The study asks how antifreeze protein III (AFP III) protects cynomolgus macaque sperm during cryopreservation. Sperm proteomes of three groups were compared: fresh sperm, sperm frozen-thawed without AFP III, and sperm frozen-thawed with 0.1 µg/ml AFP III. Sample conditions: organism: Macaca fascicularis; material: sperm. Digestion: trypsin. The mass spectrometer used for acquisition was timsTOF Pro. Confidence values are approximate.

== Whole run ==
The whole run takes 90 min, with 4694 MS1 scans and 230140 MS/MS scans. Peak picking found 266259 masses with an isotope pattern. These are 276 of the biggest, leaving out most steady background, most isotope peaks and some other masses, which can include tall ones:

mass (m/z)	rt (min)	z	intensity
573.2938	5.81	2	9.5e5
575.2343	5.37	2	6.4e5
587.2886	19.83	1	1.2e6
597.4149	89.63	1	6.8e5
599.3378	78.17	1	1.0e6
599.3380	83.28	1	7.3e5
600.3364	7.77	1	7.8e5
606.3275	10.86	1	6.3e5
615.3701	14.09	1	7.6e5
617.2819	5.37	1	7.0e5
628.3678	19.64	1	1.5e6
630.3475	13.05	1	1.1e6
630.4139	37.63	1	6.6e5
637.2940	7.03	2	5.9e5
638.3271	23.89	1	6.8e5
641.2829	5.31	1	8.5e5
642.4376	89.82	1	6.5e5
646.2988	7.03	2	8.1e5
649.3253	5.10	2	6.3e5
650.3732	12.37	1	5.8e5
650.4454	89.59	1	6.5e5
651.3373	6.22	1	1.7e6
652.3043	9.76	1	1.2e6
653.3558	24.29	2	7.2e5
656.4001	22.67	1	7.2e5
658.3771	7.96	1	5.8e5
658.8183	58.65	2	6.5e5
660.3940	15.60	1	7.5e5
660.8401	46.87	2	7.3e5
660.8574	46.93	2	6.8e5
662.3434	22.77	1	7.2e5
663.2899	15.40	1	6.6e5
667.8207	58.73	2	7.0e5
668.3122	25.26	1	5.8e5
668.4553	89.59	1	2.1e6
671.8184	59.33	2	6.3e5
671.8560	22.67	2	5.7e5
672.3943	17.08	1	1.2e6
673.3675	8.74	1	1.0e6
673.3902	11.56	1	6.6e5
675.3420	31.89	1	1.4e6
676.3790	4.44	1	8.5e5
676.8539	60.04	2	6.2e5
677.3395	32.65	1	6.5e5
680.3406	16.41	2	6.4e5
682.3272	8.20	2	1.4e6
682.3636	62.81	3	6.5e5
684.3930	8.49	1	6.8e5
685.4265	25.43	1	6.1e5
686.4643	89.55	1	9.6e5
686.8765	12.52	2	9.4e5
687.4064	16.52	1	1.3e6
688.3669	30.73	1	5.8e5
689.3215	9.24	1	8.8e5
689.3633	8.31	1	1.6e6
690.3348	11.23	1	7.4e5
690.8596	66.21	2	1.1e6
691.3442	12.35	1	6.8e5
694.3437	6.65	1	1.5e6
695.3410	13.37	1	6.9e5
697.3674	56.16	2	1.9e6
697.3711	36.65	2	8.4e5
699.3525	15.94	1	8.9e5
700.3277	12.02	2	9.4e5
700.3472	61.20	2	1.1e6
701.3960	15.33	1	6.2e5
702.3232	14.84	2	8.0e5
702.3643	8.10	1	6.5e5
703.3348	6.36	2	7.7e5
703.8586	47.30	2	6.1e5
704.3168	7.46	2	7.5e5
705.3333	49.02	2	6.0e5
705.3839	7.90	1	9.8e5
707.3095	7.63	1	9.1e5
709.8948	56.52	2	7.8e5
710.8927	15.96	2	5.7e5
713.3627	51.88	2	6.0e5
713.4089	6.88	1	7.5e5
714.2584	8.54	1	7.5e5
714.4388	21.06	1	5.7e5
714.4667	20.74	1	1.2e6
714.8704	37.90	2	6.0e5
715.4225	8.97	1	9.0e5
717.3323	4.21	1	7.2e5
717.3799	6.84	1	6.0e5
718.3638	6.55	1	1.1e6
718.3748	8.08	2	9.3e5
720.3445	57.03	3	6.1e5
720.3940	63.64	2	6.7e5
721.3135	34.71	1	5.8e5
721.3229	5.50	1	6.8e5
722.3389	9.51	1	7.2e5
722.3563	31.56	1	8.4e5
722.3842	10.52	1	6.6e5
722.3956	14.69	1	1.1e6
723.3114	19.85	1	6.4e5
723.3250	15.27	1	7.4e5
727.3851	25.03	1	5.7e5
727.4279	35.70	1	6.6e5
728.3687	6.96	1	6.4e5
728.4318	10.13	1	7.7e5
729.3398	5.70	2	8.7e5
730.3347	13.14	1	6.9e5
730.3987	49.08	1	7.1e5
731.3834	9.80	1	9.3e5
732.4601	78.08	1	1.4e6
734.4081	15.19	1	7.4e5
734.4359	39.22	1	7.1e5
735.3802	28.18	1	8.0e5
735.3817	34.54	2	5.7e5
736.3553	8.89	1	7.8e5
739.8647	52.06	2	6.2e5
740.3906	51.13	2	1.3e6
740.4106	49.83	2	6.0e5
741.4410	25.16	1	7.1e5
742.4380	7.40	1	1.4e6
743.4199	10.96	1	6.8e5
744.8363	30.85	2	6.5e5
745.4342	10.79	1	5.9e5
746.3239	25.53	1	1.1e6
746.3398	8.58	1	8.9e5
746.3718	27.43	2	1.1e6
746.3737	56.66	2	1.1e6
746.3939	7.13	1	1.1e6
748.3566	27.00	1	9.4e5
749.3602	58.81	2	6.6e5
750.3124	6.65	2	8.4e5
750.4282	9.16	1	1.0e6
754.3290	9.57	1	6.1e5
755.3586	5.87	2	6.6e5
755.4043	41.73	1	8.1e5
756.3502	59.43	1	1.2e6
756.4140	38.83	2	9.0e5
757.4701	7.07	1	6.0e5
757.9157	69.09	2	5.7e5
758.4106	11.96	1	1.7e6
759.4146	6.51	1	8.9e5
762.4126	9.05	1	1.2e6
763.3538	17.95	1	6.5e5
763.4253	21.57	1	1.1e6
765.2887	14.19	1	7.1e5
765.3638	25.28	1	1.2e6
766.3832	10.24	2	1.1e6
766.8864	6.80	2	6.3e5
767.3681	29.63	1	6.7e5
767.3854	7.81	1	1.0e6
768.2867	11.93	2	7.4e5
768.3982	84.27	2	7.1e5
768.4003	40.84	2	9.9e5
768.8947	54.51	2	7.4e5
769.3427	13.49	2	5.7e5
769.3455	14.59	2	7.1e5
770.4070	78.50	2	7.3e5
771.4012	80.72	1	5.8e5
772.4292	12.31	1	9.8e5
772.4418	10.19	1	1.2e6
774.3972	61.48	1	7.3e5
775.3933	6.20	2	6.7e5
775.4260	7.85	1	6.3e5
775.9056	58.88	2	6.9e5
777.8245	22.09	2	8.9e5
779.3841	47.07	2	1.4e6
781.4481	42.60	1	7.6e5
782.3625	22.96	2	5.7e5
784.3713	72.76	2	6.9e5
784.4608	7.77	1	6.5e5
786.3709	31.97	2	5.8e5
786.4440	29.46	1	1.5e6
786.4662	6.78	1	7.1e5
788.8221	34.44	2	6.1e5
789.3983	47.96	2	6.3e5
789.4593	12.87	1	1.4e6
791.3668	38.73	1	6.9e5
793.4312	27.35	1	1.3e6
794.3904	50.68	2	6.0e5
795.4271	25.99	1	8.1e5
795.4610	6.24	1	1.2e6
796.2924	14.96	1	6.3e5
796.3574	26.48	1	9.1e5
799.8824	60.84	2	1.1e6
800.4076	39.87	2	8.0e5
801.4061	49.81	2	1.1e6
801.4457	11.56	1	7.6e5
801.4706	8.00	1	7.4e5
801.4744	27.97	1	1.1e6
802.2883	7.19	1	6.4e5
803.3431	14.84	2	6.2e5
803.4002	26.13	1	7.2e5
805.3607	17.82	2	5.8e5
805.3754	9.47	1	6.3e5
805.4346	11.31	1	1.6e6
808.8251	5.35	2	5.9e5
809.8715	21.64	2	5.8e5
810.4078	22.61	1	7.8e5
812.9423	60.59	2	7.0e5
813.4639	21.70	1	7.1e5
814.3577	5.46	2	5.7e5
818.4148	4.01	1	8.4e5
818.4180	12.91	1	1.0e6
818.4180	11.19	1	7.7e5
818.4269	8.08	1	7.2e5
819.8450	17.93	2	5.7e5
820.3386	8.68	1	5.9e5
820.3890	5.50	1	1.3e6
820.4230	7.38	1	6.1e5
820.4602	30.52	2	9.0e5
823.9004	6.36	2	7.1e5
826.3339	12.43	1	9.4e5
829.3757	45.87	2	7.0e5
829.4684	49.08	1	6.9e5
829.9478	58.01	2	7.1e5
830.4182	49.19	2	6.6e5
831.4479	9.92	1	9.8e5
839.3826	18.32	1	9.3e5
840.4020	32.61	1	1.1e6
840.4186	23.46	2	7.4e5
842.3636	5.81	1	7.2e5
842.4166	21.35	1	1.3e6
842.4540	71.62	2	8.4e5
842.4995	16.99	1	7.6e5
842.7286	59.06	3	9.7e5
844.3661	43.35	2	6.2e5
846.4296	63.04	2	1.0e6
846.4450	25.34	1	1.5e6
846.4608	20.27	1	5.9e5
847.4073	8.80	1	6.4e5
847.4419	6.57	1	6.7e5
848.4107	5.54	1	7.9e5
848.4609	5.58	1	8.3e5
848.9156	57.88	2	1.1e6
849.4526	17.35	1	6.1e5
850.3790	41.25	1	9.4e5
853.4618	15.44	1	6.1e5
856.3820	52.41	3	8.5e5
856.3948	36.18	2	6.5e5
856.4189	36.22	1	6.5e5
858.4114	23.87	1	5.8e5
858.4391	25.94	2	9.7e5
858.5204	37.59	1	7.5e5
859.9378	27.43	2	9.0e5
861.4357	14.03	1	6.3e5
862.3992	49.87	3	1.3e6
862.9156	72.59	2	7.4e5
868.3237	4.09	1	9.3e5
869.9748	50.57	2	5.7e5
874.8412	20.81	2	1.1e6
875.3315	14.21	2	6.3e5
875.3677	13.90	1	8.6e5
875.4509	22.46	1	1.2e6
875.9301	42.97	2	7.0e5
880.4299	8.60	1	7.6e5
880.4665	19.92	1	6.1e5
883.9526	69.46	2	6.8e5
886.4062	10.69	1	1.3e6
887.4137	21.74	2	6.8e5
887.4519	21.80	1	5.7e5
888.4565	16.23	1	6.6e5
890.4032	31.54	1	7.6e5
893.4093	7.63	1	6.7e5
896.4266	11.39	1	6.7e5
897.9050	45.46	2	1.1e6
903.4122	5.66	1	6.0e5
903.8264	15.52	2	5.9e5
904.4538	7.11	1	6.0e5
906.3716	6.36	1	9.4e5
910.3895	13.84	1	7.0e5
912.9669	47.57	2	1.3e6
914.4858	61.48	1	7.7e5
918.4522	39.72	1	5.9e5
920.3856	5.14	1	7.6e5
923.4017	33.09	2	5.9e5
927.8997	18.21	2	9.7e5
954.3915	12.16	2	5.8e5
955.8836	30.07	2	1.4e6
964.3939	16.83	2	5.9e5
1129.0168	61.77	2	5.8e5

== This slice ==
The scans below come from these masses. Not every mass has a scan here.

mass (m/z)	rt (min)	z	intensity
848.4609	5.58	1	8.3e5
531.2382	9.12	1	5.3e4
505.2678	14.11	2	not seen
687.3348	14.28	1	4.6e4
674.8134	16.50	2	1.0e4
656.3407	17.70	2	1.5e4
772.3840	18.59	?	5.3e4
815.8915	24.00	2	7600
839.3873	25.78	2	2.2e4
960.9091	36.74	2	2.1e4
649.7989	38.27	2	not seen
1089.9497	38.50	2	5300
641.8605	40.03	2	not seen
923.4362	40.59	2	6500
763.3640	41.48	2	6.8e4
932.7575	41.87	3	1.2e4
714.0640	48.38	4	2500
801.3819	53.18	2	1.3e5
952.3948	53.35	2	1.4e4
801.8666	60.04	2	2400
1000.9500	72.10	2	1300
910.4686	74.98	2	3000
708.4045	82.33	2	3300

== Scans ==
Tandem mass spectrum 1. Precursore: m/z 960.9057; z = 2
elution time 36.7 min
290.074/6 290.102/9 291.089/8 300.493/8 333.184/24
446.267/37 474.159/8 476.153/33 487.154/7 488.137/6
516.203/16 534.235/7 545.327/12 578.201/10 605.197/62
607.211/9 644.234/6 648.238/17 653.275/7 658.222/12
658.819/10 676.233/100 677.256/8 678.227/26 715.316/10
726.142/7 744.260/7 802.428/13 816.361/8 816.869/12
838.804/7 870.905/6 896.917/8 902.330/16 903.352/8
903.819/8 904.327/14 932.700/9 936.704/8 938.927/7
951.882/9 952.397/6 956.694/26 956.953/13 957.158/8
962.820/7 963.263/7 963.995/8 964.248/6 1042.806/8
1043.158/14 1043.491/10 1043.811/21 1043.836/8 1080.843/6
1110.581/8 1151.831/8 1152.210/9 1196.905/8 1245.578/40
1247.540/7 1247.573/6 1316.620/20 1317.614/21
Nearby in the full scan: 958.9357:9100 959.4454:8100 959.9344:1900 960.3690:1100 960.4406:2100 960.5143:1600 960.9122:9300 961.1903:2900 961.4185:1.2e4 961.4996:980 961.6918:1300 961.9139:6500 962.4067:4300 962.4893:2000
Possible identities: {"C[+57.0215]EWEAPEGC[+57.0215]EQVLTGR": "90%"}
Interpreted peaks: b2 290.074, y3 333.184, y4 446.267, b3 476.153, int(EWEA) 516.203, y5 545.327, b4 605.197, a5 648.238, b5-H2O 658.222, y12^2 658.819, b5 676.233, y7 802.428, y14^2 816.361, y14^2 iso1 816.869, b7 902.330, precursor-H2O^2 951.882, precursor-NH3^2 952.397, y11 1245.578, y12 1316.620, y12 iso1 1317.614

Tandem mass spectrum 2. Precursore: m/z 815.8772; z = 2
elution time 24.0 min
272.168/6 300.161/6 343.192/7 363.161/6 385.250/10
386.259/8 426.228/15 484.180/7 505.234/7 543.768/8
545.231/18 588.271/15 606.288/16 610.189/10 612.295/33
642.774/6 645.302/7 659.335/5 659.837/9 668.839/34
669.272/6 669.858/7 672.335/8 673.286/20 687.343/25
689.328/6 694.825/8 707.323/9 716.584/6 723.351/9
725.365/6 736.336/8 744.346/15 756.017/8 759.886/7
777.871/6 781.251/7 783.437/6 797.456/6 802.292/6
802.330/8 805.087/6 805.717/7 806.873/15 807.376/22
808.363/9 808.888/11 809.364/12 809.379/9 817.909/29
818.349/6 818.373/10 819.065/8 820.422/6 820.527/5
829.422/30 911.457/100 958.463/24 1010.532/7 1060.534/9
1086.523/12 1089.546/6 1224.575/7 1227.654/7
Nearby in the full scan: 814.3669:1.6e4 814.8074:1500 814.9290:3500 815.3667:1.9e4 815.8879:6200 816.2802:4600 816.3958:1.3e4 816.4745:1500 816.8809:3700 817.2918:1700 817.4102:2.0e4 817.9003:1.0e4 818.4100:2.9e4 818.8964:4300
Possible identities: {"[+42.0106]-TTYHQEGQMQLPR": "99%"}
Interpreted peaks: y2 272.168, y3 385.250, y9^2 543.768, b4 545.231, y10^2 612.295, b5 673.286, y12^2 744.346, b6 802.330, precursor-H2O^2 806.873, precursor-NH3^2 807.376, y7 829.422, y8 958.463, y9 1086.523

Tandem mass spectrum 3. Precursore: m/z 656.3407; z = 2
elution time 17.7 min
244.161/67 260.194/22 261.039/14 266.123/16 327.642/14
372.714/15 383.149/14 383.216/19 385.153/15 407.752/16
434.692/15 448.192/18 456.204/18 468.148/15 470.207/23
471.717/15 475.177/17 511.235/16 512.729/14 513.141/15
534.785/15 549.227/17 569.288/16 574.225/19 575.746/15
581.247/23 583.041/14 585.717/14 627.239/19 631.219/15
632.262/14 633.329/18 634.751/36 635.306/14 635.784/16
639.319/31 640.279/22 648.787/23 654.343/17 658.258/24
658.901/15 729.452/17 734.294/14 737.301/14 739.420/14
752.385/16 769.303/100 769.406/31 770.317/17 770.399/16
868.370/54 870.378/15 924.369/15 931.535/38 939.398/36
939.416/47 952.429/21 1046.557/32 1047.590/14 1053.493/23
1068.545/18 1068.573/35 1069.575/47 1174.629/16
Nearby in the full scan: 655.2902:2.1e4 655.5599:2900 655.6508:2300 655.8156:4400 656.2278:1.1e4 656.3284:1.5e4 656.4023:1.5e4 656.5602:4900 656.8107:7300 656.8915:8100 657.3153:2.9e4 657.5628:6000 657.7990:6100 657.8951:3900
Possible identities: {"HQDTTADVALLK": "99%"}
Interpreted peaks: y2 260.194, b2 266.123, b6^2 327.642, b7^2 385.153, b8^2 434.692, b9^2 470.207, y7 729.452, b7 769.303, b8 868.370, y9 931.535, b9 939.416, y10 1046.557, y11 1174.629

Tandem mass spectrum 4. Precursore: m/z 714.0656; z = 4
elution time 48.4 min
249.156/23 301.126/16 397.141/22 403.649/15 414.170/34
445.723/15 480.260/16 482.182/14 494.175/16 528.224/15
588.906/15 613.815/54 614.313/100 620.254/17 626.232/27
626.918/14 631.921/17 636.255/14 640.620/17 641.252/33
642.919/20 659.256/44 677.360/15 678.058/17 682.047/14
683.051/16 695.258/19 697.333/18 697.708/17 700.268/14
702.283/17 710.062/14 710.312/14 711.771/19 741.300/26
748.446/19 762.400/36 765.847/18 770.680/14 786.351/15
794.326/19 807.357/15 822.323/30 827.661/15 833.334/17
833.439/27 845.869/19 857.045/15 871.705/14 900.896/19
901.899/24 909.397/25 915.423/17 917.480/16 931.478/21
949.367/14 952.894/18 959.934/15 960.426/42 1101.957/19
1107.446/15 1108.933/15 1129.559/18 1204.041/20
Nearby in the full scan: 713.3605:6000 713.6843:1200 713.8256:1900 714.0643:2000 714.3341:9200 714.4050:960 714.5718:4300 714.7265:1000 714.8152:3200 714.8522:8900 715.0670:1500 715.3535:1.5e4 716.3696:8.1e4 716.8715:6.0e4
Possible identities: {"EHFMNYLTQC[+57.0215]HC[+57.0215]YHVAEFELPK": "90%"}
Interpreted peaks: b3 414.170, b14^3 641.252, b5 659.256, y6 762.400, a6 794.326, b6 822.323, y7 833.439, y14-NH3^2 900.896, y14^2 909.397, y15^2 959.934, b17-H2O^2 1101.957

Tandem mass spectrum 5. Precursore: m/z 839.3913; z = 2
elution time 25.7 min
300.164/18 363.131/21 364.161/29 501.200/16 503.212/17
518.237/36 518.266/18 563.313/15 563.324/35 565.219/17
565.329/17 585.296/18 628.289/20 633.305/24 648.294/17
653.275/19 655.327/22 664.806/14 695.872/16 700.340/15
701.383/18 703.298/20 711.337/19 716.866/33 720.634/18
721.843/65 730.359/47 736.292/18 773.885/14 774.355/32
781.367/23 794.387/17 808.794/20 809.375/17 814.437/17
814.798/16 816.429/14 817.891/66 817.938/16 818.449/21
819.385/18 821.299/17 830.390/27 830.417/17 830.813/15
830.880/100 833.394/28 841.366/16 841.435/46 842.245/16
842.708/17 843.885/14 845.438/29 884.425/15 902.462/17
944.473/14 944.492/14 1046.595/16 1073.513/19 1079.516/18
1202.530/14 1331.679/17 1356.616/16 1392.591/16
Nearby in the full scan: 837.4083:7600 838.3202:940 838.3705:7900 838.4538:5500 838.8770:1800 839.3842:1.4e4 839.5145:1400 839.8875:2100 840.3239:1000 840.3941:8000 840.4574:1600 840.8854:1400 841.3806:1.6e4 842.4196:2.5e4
Possible identities: {"NMQKSM[+15.9949]QNHAAVFR": "15%", "NM[+15.9949]QKSMQNHAAVFR": "10%", "anything else": "75%"}
The site of the modification is ambiguous.
Interpreted peaks (first sequence): y5 563.324, y12^2 716.866, y7 814.437, precursor-H2O^2 830.390, precursor-NH3^2 830.880, b12 1356.616

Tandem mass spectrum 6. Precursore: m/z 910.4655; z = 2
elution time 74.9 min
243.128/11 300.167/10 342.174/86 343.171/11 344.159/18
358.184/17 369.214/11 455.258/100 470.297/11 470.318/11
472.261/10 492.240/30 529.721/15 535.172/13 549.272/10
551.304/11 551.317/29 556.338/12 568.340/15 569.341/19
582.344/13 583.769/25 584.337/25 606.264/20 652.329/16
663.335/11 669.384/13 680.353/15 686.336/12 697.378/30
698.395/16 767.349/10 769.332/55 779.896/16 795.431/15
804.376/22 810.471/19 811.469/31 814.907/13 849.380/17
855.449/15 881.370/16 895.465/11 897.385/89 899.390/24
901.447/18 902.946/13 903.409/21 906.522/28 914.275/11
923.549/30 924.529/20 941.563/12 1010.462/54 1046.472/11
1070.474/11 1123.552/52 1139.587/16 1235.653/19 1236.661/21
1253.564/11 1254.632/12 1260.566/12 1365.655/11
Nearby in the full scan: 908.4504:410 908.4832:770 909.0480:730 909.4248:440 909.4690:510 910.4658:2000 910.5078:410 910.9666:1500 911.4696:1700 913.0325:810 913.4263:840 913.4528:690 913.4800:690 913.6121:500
Possible identities: {"NNILLELIQYDNTEK": "99%"}
Interpreted peaks: b3 342.174, b4 455.258, b5-NH3 551.317, b5 568.340, y5 606.264, a6 669.384, b6-NH3 680.353, b6 697.378, y6 769.332, b7 810.471, y7 897.385, b8-NH3 906.522, b8 923.549, y8 1010.462, y9 1123.552

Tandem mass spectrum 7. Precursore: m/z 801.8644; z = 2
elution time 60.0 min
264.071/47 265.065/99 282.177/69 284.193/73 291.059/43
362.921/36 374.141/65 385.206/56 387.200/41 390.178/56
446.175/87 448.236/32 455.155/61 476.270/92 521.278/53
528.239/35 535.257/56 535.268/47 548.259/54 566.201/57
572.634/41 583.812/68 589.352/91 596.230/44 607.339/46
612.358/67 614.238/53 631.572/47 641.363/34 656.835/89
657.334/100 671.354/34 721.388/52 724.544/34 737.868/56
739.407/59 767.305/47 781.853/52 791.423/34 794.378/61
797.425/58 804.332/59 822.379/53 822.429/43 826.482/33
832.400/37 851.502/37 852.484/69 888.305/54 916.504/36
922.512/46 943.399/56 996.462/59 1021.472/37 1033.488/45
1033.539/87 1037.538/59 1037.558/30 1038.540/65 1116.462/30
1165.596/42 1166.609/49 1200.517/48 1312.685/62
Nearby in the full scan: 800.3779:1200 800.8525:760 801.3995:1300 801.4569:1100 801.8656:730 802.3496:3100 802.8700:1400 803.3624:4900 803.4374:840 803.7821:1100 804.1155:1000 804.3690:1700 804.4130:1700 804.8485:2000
Possible identities: {"C[+57.0215]EFQ[+0.9840]DAYVLLSEK": "90%"}
Interpreted peaks: y4 476.270, b4 566.201, y10^2 583.812, y5 589.352, y11^2 657.334, y7 851.502, y8 922.512, y9 1037.558, y10 1166.609

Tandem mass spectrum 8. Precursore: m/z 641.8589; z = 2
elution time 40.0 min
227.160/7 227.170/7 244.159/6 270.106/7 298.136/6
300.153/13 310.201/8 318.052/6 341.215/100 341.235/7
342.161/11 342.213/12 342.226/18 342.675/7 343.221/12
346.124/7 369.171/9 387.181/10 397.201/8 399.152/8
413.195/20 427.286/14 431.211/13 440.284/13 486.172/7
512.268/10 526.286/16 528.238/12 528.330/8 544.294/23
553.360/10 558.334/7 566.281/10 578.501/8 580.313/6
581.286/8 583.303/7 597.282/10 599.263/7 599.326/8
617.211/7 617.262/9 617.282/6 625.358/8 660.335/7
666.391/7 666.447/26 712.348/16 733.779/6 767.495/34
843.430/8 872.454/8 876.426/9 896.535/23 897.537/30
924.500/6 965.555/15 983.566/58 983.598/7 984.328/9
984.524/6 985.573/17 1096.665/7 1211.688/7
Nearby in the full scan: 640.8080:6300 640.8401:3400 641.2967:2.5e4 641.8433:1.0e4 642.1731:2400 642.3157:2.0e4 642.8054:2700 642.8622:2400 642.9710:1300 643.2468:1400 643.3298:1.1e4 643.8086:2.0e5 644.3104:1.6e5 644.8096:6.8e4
Possible identities: {"ADLSETIIVPPK": "99%"}
Interpreted peaks: y2 244.159, b3 300.153, y3 341.215, b4-H2O 369.171, b4 387.181, int(TIIV) 427.286, int(LSET) 431.211, y4 440.284, y5 553.360, b6-H2O 599.263, b6 617.282, y6 666.447, b7-H2O 712.348, y7 767.495, b8 843.430, y8 896.535, b9-H2O 924.500, y9-H2O 965.555, y9 983.566, y10 1096.665, y11 1211.688

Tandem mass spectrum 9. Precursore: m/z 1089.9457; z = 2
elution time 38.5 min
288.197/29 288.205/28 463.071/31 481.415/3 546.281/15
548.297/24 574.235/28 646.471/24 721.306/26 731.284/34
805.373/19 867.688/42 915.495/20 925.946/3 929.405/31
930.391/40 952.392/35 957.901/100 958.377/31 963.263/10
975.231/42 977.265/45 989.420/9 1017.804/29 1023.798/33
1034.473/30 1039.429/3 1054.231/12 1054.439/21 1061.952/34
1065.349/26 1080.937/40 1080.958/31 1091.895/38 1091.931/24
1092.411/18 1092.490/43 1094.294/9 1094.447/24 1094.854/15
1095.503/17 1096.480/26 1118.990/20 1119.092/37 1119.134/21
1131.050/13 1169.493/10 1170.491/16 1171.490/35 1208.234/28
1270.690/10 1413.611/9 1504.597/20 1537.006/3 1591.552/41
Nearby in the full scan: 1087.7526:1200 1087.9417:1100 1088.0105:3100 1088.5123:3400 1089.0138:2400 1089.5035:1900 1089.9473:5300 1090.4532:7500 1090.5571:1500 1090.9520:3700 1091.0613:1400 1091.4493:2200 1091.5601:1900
Possible identities: {"YTGPGDASNFDSYEEEEIR": "90%"}
Interpreted peaks: y2 288.205, y4 546.281, y16^2 929.405, y17^2 957.901, precursor-H2O^2 1080.958, y9 1169.493, b14 1504.597

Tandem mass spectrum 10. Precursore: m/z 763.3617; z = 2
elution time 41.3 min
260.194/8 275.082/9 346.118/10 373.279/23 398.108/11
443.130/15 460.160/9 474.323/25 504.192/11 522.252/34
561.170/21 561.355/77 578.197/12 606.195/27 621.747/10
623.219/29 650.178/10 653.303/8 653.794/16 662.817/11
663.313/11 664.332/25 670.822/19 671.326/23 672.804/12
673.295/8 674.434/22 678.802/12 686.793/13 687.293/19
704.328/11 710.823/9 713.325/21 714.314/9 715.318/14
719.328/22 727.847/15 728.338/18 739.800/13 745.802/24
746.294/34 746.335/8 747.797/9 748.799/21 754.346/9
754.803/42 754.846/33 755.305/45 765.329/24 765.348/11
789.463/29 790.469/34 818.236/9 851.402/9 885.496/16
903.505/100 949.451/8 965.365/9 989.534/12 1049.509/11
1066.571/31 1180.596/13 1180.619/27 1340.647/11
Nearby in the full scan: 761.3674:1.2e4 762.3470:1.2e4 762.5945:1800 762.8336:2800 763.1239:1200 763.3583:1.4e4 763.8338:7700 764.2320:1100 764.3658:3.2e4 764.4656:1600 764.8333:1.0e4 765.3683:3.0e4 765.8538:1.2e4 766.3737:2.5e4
Possible identities: {"ANC[+57.0215]NYNDISTLLK": "99%"}
Interpreted peaks: y2 260.194, b3 346.118, y3 373.279, b4-NH3 443.130, b4 460.160, y4 474.323, y5 561.355, b5-NH3 606.195, b5 623.219, y11^2 670.822, y11^2 iso1 671.326, y6 674.434, y12-NH3^2 719.328, y12^2 727.847, precursor-H2O^2 754.346, precursor-NH3^2 754.846, y7 789.463, y8-H2O 885.496, y8 903.505, b8 965.365, y9 1066.571, y10 1180.619, y11 1340.647

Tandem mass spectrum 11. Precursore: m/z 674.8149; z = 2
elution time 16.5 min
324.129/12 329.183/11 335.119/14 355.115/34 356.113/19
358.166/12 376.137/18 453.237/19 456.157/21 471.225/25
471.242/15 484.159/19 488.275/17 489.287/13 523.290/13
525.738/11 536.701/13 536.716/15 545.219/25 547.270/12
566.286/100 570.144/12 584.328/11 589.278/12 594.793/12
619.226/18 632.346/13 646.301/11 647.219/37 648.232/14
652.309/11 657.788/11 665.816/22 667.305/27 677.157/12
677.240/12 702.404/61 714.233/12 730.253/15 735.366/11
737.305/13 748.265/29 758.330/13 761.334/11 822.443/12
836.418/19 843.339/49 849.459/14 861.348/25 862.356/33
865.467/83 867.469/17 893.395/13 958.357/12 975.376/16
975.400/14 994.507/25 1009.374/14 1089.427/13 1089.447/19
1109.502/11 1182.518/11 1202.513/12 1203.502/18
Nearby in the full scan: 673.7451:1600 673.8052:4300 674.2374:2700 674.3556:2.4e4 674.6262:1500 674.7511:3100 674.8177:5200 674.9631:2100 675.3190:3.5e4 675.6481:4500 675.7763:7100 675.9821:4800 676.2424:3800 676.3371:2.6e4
Possible identities: {"C[+57.0215]GHEYTINNLK": "99%"}
Interpreted peaks: int(GHE) 324.129, b3 355.115, y4-NH3 471.242, b4 484.159, y4 488.275, b9-NH3^2 536.716, b9^2 545.219, y9^2 566.286, y5-NH3 584.328, y10^2 594.793, a5 619.226, b5 647.219, precursor-H2O^2 665.816, y6 702.404, b6-H2O 730.253, b6 748.265, b7-H2O 843.339, b7 861.348, y7 865.467, b8-NH3 958.357, b8 975.400, y8 994.507, b9 1089.447, b10 1202.513

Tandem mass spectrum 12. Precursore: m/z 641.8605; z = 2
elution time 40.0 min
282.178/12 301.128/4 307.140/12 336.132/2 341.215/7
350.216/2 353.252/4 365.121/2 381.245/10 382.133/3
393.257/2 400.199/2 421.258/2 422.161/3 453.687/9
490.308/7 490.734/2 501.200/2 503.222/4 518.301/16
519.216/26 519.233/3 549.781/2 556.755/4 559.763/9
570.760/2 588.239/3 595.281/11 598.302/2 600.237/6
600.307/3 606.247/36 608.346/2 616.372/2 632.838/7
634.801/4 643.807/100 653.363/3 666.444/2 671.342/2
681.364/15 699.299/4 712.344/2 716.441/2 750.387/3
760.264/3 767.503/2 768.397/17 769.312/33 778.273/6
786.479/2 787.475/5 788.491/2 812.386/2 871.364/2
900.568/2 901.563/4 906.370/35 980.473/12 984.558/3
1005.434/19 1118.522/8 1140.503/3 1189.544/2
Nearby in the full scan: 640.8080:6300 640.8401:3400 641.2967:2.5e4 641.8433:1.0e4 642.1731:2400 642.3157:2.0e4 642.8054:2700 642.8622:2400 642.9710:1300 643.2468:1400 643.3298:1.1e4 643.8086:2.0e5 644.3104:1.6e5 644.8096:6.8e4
The same precursor as scan 8 and at about the same time. Recurring here: scan 8's y3, y6 and y7.
Possible identities: {"ADLSETIIVPPK": "90%"}
Interpreted peaks: y3 341.215, y6 666.444, b7-H2O 712.344, y7 767.503

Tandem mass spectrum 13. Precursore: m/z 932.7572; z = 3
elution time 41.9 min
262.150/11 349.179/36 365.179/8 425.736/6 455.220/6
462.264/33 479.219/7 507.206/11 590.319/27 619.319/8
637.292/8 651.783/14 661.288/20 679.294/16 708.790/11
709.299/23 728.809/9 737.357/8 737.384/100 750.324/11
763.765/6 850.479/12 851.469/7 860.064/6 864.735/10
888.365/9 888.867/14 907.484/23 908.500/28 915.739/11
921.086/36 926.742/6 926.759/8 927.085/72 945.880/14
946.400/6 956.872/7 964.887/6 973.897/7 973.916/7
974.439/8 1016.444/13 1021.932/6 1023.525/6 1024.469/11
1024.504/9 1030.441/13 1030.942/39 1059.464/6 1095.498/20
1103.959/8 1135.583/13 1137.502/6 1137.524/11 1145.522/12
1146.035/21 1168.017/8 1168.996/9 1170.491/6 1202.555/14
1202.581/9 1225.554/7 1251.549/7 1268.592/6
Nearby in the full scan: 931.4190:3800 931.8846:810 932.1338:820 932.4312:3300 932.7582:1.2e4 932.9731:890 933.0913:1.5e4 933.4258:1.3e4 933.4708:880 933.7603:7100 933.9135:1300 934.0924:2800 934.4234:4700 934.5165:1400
Possible identities: {"TSGFNTAAVDHEADGSTNNGIFQISSR": "99%"}
Interpreted peaks: y2 262.150, y3 349.179, y7^2 425.736, y4 462.264, a5 479.219, b5 507.206, y5 590.319, b7-H2O 661.288, b7 679.294, b14^2 708.790, b15-NH3^2 728.809, y6 737.384, b8 750.324, y7 850.479, b18^2 888.365, b18^2 iso1 888.867, y8 907.484, precursor-H2O^3 926.759, precursor-NH3^3 927.085, b10-H2O 946.400, b20-H2O^2 964.887, b20^2 973.916, y18^2 974.439, b21-NH3^2 1021.932, b21^2 1030.441, b22^2 1103.959, y10 1135.583, y22^2 1145.522, b23^2 1168.017, y23^2 1202.555

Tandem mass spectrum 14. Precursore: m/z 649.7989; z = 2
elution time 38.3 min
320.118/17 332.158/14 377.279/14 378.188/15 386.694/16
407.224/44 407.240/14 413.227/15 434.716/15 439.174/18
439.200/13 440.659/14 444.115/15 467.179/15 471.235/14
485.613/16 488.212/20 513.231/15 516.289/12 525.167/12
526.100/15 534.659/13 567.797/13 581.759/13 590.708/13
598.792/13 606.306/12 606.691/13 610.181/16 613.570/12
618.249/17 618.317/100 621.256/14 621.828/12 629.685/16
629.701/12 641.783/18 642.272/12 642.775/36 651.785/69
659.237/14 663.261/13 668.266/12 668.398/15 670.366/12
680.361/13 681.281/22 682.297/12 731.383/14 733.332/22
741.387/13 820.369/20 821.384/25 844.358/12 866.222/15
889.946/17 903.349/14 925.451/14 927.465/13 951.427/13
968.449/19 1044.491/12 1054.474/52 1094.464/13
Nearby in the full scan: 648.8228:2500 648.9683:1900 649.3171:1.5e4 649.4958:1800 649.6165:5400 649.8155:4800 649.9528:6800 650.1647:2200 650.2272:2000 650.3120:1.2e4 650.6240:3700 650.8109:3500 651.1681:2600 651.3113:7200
Possible identities: {"PFSFSDPNPYK": "99%"}
Interpreted peaks: b3 332.158, y3 407.224, y5 618.317, b6 681.281, y7 820.369, y9 1054.474

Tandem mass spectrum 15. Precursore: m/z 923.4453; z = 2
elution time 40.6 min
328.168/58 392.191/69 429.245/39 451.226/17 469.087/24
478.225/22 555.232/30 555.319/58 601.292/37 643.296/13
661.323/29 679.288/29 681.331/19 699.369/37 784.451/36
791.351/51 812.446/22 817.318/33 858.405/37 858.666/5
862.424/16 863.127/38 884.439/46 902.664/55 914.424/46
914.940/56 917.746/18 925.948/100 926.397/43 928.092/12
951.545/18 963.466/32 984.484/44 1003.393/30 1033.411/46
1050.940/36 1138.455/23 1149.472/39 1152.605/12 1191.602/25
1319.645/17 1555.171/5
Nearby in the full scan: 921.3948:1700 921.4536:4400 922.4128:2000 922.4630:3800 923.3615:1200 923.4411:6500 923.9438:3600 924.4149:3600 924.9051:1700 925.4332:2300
Possible identities: {"IPGISSTGVGDGGNELGMGK": "25%", "anything else": "75%"}
Interpreted peaks: y4 392.191, b6 555.319, a9 784.451, b9 812.446, y19-NH3^2 858.405, y9 862.424, precursor-NH3^2 914.940, b11 984.484

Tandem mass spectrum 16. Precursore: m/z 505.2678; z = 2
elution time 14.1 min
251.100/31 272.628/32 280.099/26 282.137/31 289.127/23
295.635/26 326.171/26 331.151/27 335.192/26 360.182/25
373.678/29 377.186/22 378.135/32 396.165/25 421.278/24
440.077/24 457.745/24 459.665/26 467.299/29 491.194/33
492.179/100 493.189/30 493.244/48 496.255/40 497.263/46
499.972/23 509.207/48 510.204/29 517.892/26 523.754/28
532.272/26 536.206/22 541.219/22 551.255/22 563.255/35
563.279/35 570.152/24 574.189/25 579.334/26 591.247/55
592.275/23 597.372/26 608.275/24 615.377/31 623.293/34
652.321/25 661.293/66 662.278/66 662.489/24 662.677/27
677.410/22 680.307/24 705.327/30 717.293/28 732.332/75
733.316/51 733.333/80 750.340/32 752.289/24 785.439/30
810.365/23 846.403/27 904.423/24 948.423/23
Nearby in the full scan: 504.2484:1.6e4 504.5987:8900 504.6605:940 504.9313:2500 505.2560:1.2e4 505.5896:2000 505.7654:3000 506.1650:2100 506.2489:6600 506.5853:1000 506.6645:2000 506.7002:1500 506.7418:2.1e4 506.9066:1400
Possible identities: {"QEHNVAALK": "90%"}
Interpreted peaks: b5-H2O^2 295.635, b6-H2O^2 331.151, b3-NH3 378.135, b4-H2O 491.194, b4-NH3 492.179, b4 509.207, b5-NH3 591.247, b5 608.275, y6 615.377, b6-H2O 661.293, b6-NH3 662.278, b7-H2O 732.332, b7-NH3 733.333, b7 750.340, b8-NH3 846.403

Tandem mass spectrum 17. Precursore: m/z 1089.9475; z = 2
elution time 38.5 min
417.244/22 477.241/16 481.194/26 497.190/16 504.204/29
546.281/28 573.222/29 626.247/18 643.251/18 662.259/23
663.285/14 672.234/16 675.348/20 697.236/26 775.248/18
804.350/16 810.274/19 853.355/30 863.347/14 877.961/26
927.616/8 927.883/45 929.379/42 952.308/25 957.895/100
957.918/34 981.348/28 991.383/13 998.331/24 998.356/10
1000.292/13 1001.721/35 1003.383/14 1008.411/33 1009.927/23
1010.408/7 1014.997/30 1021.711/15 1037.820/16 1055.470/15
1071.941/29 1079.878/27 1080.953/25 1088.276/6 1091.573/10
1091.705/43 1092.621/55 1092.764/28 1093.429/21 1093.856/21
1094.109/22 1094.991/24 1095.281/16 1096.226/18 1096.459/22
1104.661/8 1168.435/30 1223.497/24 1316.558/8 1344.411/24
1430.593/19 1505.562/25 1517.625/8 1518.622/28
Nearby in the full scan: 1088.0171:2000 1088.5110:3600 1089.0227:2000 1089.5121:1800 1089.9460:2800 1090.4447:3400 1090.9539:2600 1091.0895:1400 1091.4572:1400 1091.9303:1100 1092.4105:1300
Possible identities: {"YTGPGDASNFDSYEEEEIR": "99%"}
Interpreted peaks: y3 417.244, y4 546.281, b6-H2O 573.222, b7 662.259, y6 804.350, b9 863.347, y16^2 929.379, y17^2 957.895, y18^2 1008.411, b10 1010.408, precursor-H2O^2 1080.953, y10 1316.558, y11 1430.593, y12 1517.625

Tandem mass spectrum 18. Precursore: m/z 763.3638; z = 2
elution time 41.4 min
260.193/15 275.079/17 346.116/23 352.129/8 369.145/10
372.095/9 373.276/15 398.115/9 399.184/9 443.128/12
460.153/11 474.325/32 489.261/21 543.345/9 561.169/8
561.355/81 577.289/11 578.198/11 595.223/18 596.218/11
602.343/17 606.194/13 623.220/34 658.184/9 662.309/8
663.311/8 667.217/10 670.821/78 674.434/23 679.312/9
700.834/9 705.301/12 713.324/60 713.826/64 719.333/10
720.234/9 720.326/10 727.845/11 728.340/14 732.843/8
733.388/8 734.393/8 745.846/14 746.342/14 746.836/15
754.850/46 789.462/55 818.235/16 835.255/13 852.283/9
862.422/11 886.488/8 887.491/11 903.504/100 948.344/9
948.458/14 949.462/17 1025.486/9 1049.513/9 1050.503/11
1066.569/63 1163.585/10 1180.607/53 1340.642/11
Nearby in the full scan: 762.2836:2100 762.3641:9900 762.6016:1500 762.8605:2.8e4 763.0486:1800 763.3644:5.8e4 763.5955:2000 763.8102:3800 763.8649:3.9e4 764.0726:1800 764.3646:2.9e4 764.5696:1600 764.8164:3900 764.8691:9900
The same precursor as scan 10 and at about the same time. Recurring here: that scan's y6, y7, y8, y9, y10, y11, y11^2 and y12^2.
Possible identities: {"ANC[+57.0215]NYNDISTLLK": "99%"}
Interpreted peaks: y2 260.193, int(NC[+57.0215]) 275.079, b3 346.116, y3 373.276, b4-NH3 443.128, b4 460.153, y4 474.325, y5-H2O 543.345, y5 561.355, a5 595.223, b5-NH3 606.194, b5 623.220, y11-NH3^2 662.309, y11^2 670.821, y6 674.434, y12-NH3^2 719.333, b6-NH3 720.234, y12^2 727.845, y12^2 iso1 728.340, precursor-NH3^2 754.850, y7 789.462, b7-NH3 835.255, b7 852.283, y8-NH3 886.488, y8 903.504, b8-NH3 948.344, y9 1066.569, y10-NH3 1163.585, y10 1180.607, y11 1340.642

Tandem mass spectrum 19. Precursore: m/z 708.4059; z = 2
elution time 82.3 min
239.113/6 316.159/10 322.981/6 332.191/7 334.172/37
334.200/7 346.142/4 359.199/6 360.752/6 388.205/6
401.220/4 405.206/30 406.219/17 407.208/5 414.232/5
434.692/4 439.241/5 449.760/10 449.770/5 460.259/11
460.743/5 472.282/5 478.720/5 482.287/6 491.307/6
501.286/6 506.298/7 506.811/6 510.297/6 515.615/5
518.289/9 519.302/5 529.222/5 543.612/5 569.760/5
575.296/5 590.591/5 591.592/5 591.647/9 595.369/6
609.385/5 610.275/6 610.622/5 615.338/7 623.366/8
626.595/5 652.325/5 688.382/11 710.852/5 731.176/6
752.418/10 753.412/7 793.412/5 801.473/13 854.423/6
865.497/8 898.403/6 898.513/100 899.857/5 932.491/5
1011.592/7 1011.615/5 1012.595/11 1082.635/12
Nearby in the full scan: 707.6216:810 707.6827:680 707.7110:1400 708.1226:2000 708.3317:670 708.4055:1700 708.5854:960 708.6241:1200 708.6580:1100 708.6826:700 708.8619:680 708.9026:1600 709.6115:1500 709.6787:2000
Possible identities: {"SVFALPLLDALEK": "99%"}
Interpreted peaks: b3-H2O 316.159, int(FAL) 332.191, b3 334.172, b4 405.206, y8^2 449.770, y9^2 506.298, b5 518.289, y5 575.296, b6 615.338, int(PLLDAL) 623.366, y6 688.382, y7 801.473, y8 898.513, y9 1011.615, y10 1082.635

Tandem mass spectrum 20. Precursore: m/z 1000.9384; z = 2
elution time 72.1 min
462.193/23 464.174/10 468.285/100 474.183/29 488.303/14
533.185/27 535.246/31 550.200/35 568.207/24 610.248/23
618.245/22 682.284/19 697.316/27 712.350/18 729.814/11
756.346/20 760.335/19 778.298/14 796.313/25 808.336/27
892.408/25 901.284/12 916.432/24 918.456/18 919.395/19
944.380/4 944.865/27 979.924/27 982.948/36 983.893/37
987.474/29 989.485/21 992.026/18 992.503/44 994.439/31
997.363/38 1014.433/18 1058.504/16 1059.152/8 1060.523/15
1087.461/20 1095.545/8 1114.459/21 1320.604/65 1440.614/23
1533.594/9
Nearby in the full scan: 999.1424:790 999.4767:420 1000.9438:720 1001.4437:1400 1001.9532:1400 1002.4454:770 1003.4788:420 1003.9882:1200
Possible identities: {"EGMSYLDFAAGFEDPPVR": "90%"}
Interpreted peaks: y4 468.285, b5 568.207, y6 712.350, b7-H2O 778.298, b7 796.313, y8 916.432, y9 987.474, y10 1058.504, y12 1320.604, b14 1533.594

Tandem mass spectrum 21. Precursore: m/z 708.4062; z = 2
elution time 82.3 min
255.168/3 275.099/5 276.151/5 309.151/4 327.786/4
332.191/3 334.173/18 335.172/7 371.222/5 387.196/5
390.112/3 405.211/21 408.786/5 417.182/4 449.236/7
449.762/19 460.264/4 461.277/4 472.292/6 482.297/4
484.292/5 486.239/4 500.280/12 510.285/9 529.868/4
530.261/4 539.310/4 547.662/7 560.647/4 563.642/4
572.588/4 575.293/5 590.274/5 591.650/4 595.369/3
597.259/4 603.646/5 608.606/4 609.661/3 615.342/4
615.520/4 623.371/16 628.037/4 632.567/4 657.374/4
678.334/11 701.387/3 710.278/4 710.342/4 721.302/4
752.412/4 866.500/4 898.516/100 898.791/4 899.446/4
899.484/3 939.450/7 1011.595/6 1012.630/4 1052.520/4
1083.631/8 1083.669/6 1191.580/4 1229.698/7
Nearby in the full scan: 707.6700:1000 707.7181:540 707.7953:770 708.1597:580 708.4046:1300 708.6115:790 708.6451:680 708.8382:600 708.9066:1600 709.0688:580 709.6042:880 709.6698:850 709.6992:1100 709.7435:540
The same precursor as scan 19 and at about the same time. Recurring here: scan 19's b3, b4, b6, y5, y8, y8^2 and y9.
Possible identities: {"SVFALPLLDALEK": "99%"}
Interpreted peaks: y2 276.151, int(FAL) 332.191, b3 334.173, y3-H2O 371.222, b4-H2O 387.196, b4 405.211, y8^2 449.762, y4 460.264, b5-H2O 500.280, int(PLLDA) 510.285, y5 575.293, b6 615.342, int(PLLDAL) 623.371, y8 898.516, y9 1011.595, y11 1229.698

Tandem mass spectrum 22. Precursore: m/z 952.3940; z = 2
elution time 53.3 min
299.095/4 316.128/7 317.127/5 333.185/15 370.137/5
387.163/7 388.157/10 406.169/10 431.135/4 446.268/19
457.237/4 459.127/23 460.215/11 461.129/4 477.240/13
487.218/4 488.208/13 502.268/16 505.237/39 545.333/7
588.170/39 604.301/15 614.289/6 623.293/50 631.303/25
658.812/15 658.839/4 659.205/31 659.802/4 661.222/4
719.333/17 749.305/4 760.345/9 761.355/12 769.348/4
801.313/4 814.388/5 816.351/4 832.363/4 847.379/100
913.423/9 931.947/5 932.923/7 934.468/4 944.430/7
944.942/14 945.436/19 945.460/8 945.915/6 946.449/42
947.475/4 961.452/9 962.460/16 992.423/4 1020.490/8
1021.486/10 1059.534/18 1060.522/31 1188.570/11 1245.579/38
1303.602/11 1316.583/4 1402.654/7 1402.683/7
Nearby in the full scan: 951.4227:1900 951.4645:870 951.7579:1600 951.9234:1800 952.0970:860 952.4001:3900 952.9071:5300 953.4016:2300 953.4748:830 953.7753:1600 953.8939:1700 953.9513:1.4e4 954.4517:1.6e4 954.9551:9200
Possible identities: {"C[+39.9949]EWEAPEGC[+57.0215]EQVLTGR": "40%", "anything else": "60%"}
Interpreted peaks: y3 333.185, int(WEA) 387.163, a3 431.135, y4 446.268, b3 459.127, y5 545.333, b4 588.170, y11-H2O^2 614.289, y11^2 623.293, y12^2 658.812, b5 659.205, y8-NH3 945.436, y8 962.460, y11 1245.579

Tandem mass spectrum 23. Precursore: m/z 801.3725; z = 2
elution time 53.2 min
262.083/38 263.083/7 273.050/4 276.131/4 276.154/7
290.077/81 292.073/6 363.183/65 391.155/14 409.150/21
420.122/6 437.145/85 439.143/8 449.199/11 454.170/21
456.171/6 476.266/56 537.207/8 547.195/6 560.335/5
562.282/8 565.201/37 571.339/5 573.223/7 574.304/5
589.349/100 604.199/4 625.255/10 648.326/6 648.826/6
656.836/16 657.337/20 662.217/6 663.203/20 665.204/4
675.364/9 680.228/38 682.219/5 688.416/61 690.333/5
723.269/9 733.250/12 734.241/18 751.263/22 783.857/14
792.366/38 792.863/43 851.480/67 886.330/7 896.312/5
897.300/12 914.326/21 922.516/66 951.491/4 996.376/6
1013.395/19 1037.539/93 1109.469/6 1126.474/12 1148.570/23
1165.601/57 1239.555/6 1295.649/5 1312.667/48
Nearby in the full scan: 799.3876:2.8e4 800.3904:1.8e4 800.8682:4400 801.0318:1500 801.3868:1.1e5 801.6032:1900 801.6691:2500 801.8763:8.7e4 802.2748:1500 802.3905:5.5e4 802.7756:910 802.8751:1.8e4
Compared with scan 7, the neutral mass is about 0.98 Da lighter. Shared peaks include scan 7's y4, y5, y8 and y9. Shifted by that mass, divided by the ion's charge: that scan's y10 to 1165.601, y11^2 to 656.836.
Possible identities: {"C[+57.0215]EFQDAYVLLSEK": "99%"}
Interpreted peaks: a2 262.083, int(FQ) 276.131, y2 276.154, b2 290.077, y3 363.183, int(FQD) 391.155, a3 409.150, b3 437.145, int(DAYV) 449.199, y4 476.266, a4 537.207, b4-H2O 547.195, b4 565.201, y5-H2O 571.339, y5 589.349, y11-NH3^2 648.326, y11-NH3^2 iso1 648.826, y11^2 656.836, y11^2 iso1 657.337, b5-H2O 662.217, b5-NH3 663.203, b5 680.228, y6 688.416, a6 723.269, b6-H2O 733.250, b6-NH3 734.241, b6 751.263, precursor-H2O^2 792.366, precursor-NH3^2 792.863, y7 851.480, a7 886.330, b7-H2O 896.312, b7-NH3 897.300, b7 914.326, y8 922.516, b8 1013.395, y9 1037.539, b9 1126.474, y10-NH3 1148.570, y10 1165.601, b10 1239.555, y11-NH3 1295.649, y11 1312.667

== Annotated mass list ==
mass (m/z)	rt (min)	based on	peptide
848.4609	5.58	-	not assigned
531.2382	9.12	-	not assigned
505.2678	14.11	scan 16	QEHNVAALK
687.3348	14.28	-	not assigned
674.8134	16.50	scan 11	C[+57.0215]GHEYTINNLK
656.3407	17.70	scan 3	HQDTTADVALLK
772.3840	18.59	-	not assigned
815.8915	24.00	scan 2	[+42.0106]-TTYHQEGQMQLPR
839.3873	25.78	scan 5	NMQKSM[+15.9949]QNHAAVFR (only a guess)
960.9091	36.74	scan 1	C[+57.0215]EWEAPEGC[+57.0215]EQVLTGR
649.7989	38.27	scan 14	PFSFSDPNPYK
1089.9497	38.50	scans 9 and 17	YTGPGDASNFDSYEEEEIR
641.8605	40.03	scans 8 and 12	ADLSETIIVPPK
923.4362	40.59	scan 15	IPGISSTGVGDGGNELGMGK (only a guess)
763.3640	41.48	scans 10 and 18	ANC[+57.0215]NYNDISTLLK
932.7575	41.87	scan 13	TSGFNTAAVDHEADGSTNNGIFQISSR
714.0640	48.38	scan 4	EHFMNYLTQC[+57.0215]HC[+57.0215]YHVAEFELPK
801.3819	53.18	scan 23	C[+57.0215]EFQDAYVLLSEK
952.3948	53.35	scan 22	C[+39.9949]EWEAPEGC[+57.0215]EQVLTGR (only a guess)
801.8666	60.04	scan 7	C[+57.0215]EFQ[+0.9840]DAYVLLSEK
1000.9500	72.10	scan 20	EGMSYLDFAAGFEDPPVR
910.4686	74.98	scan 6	NNILLELIQYDNTEK
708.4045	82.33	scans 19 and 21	SVFALPLLDALEK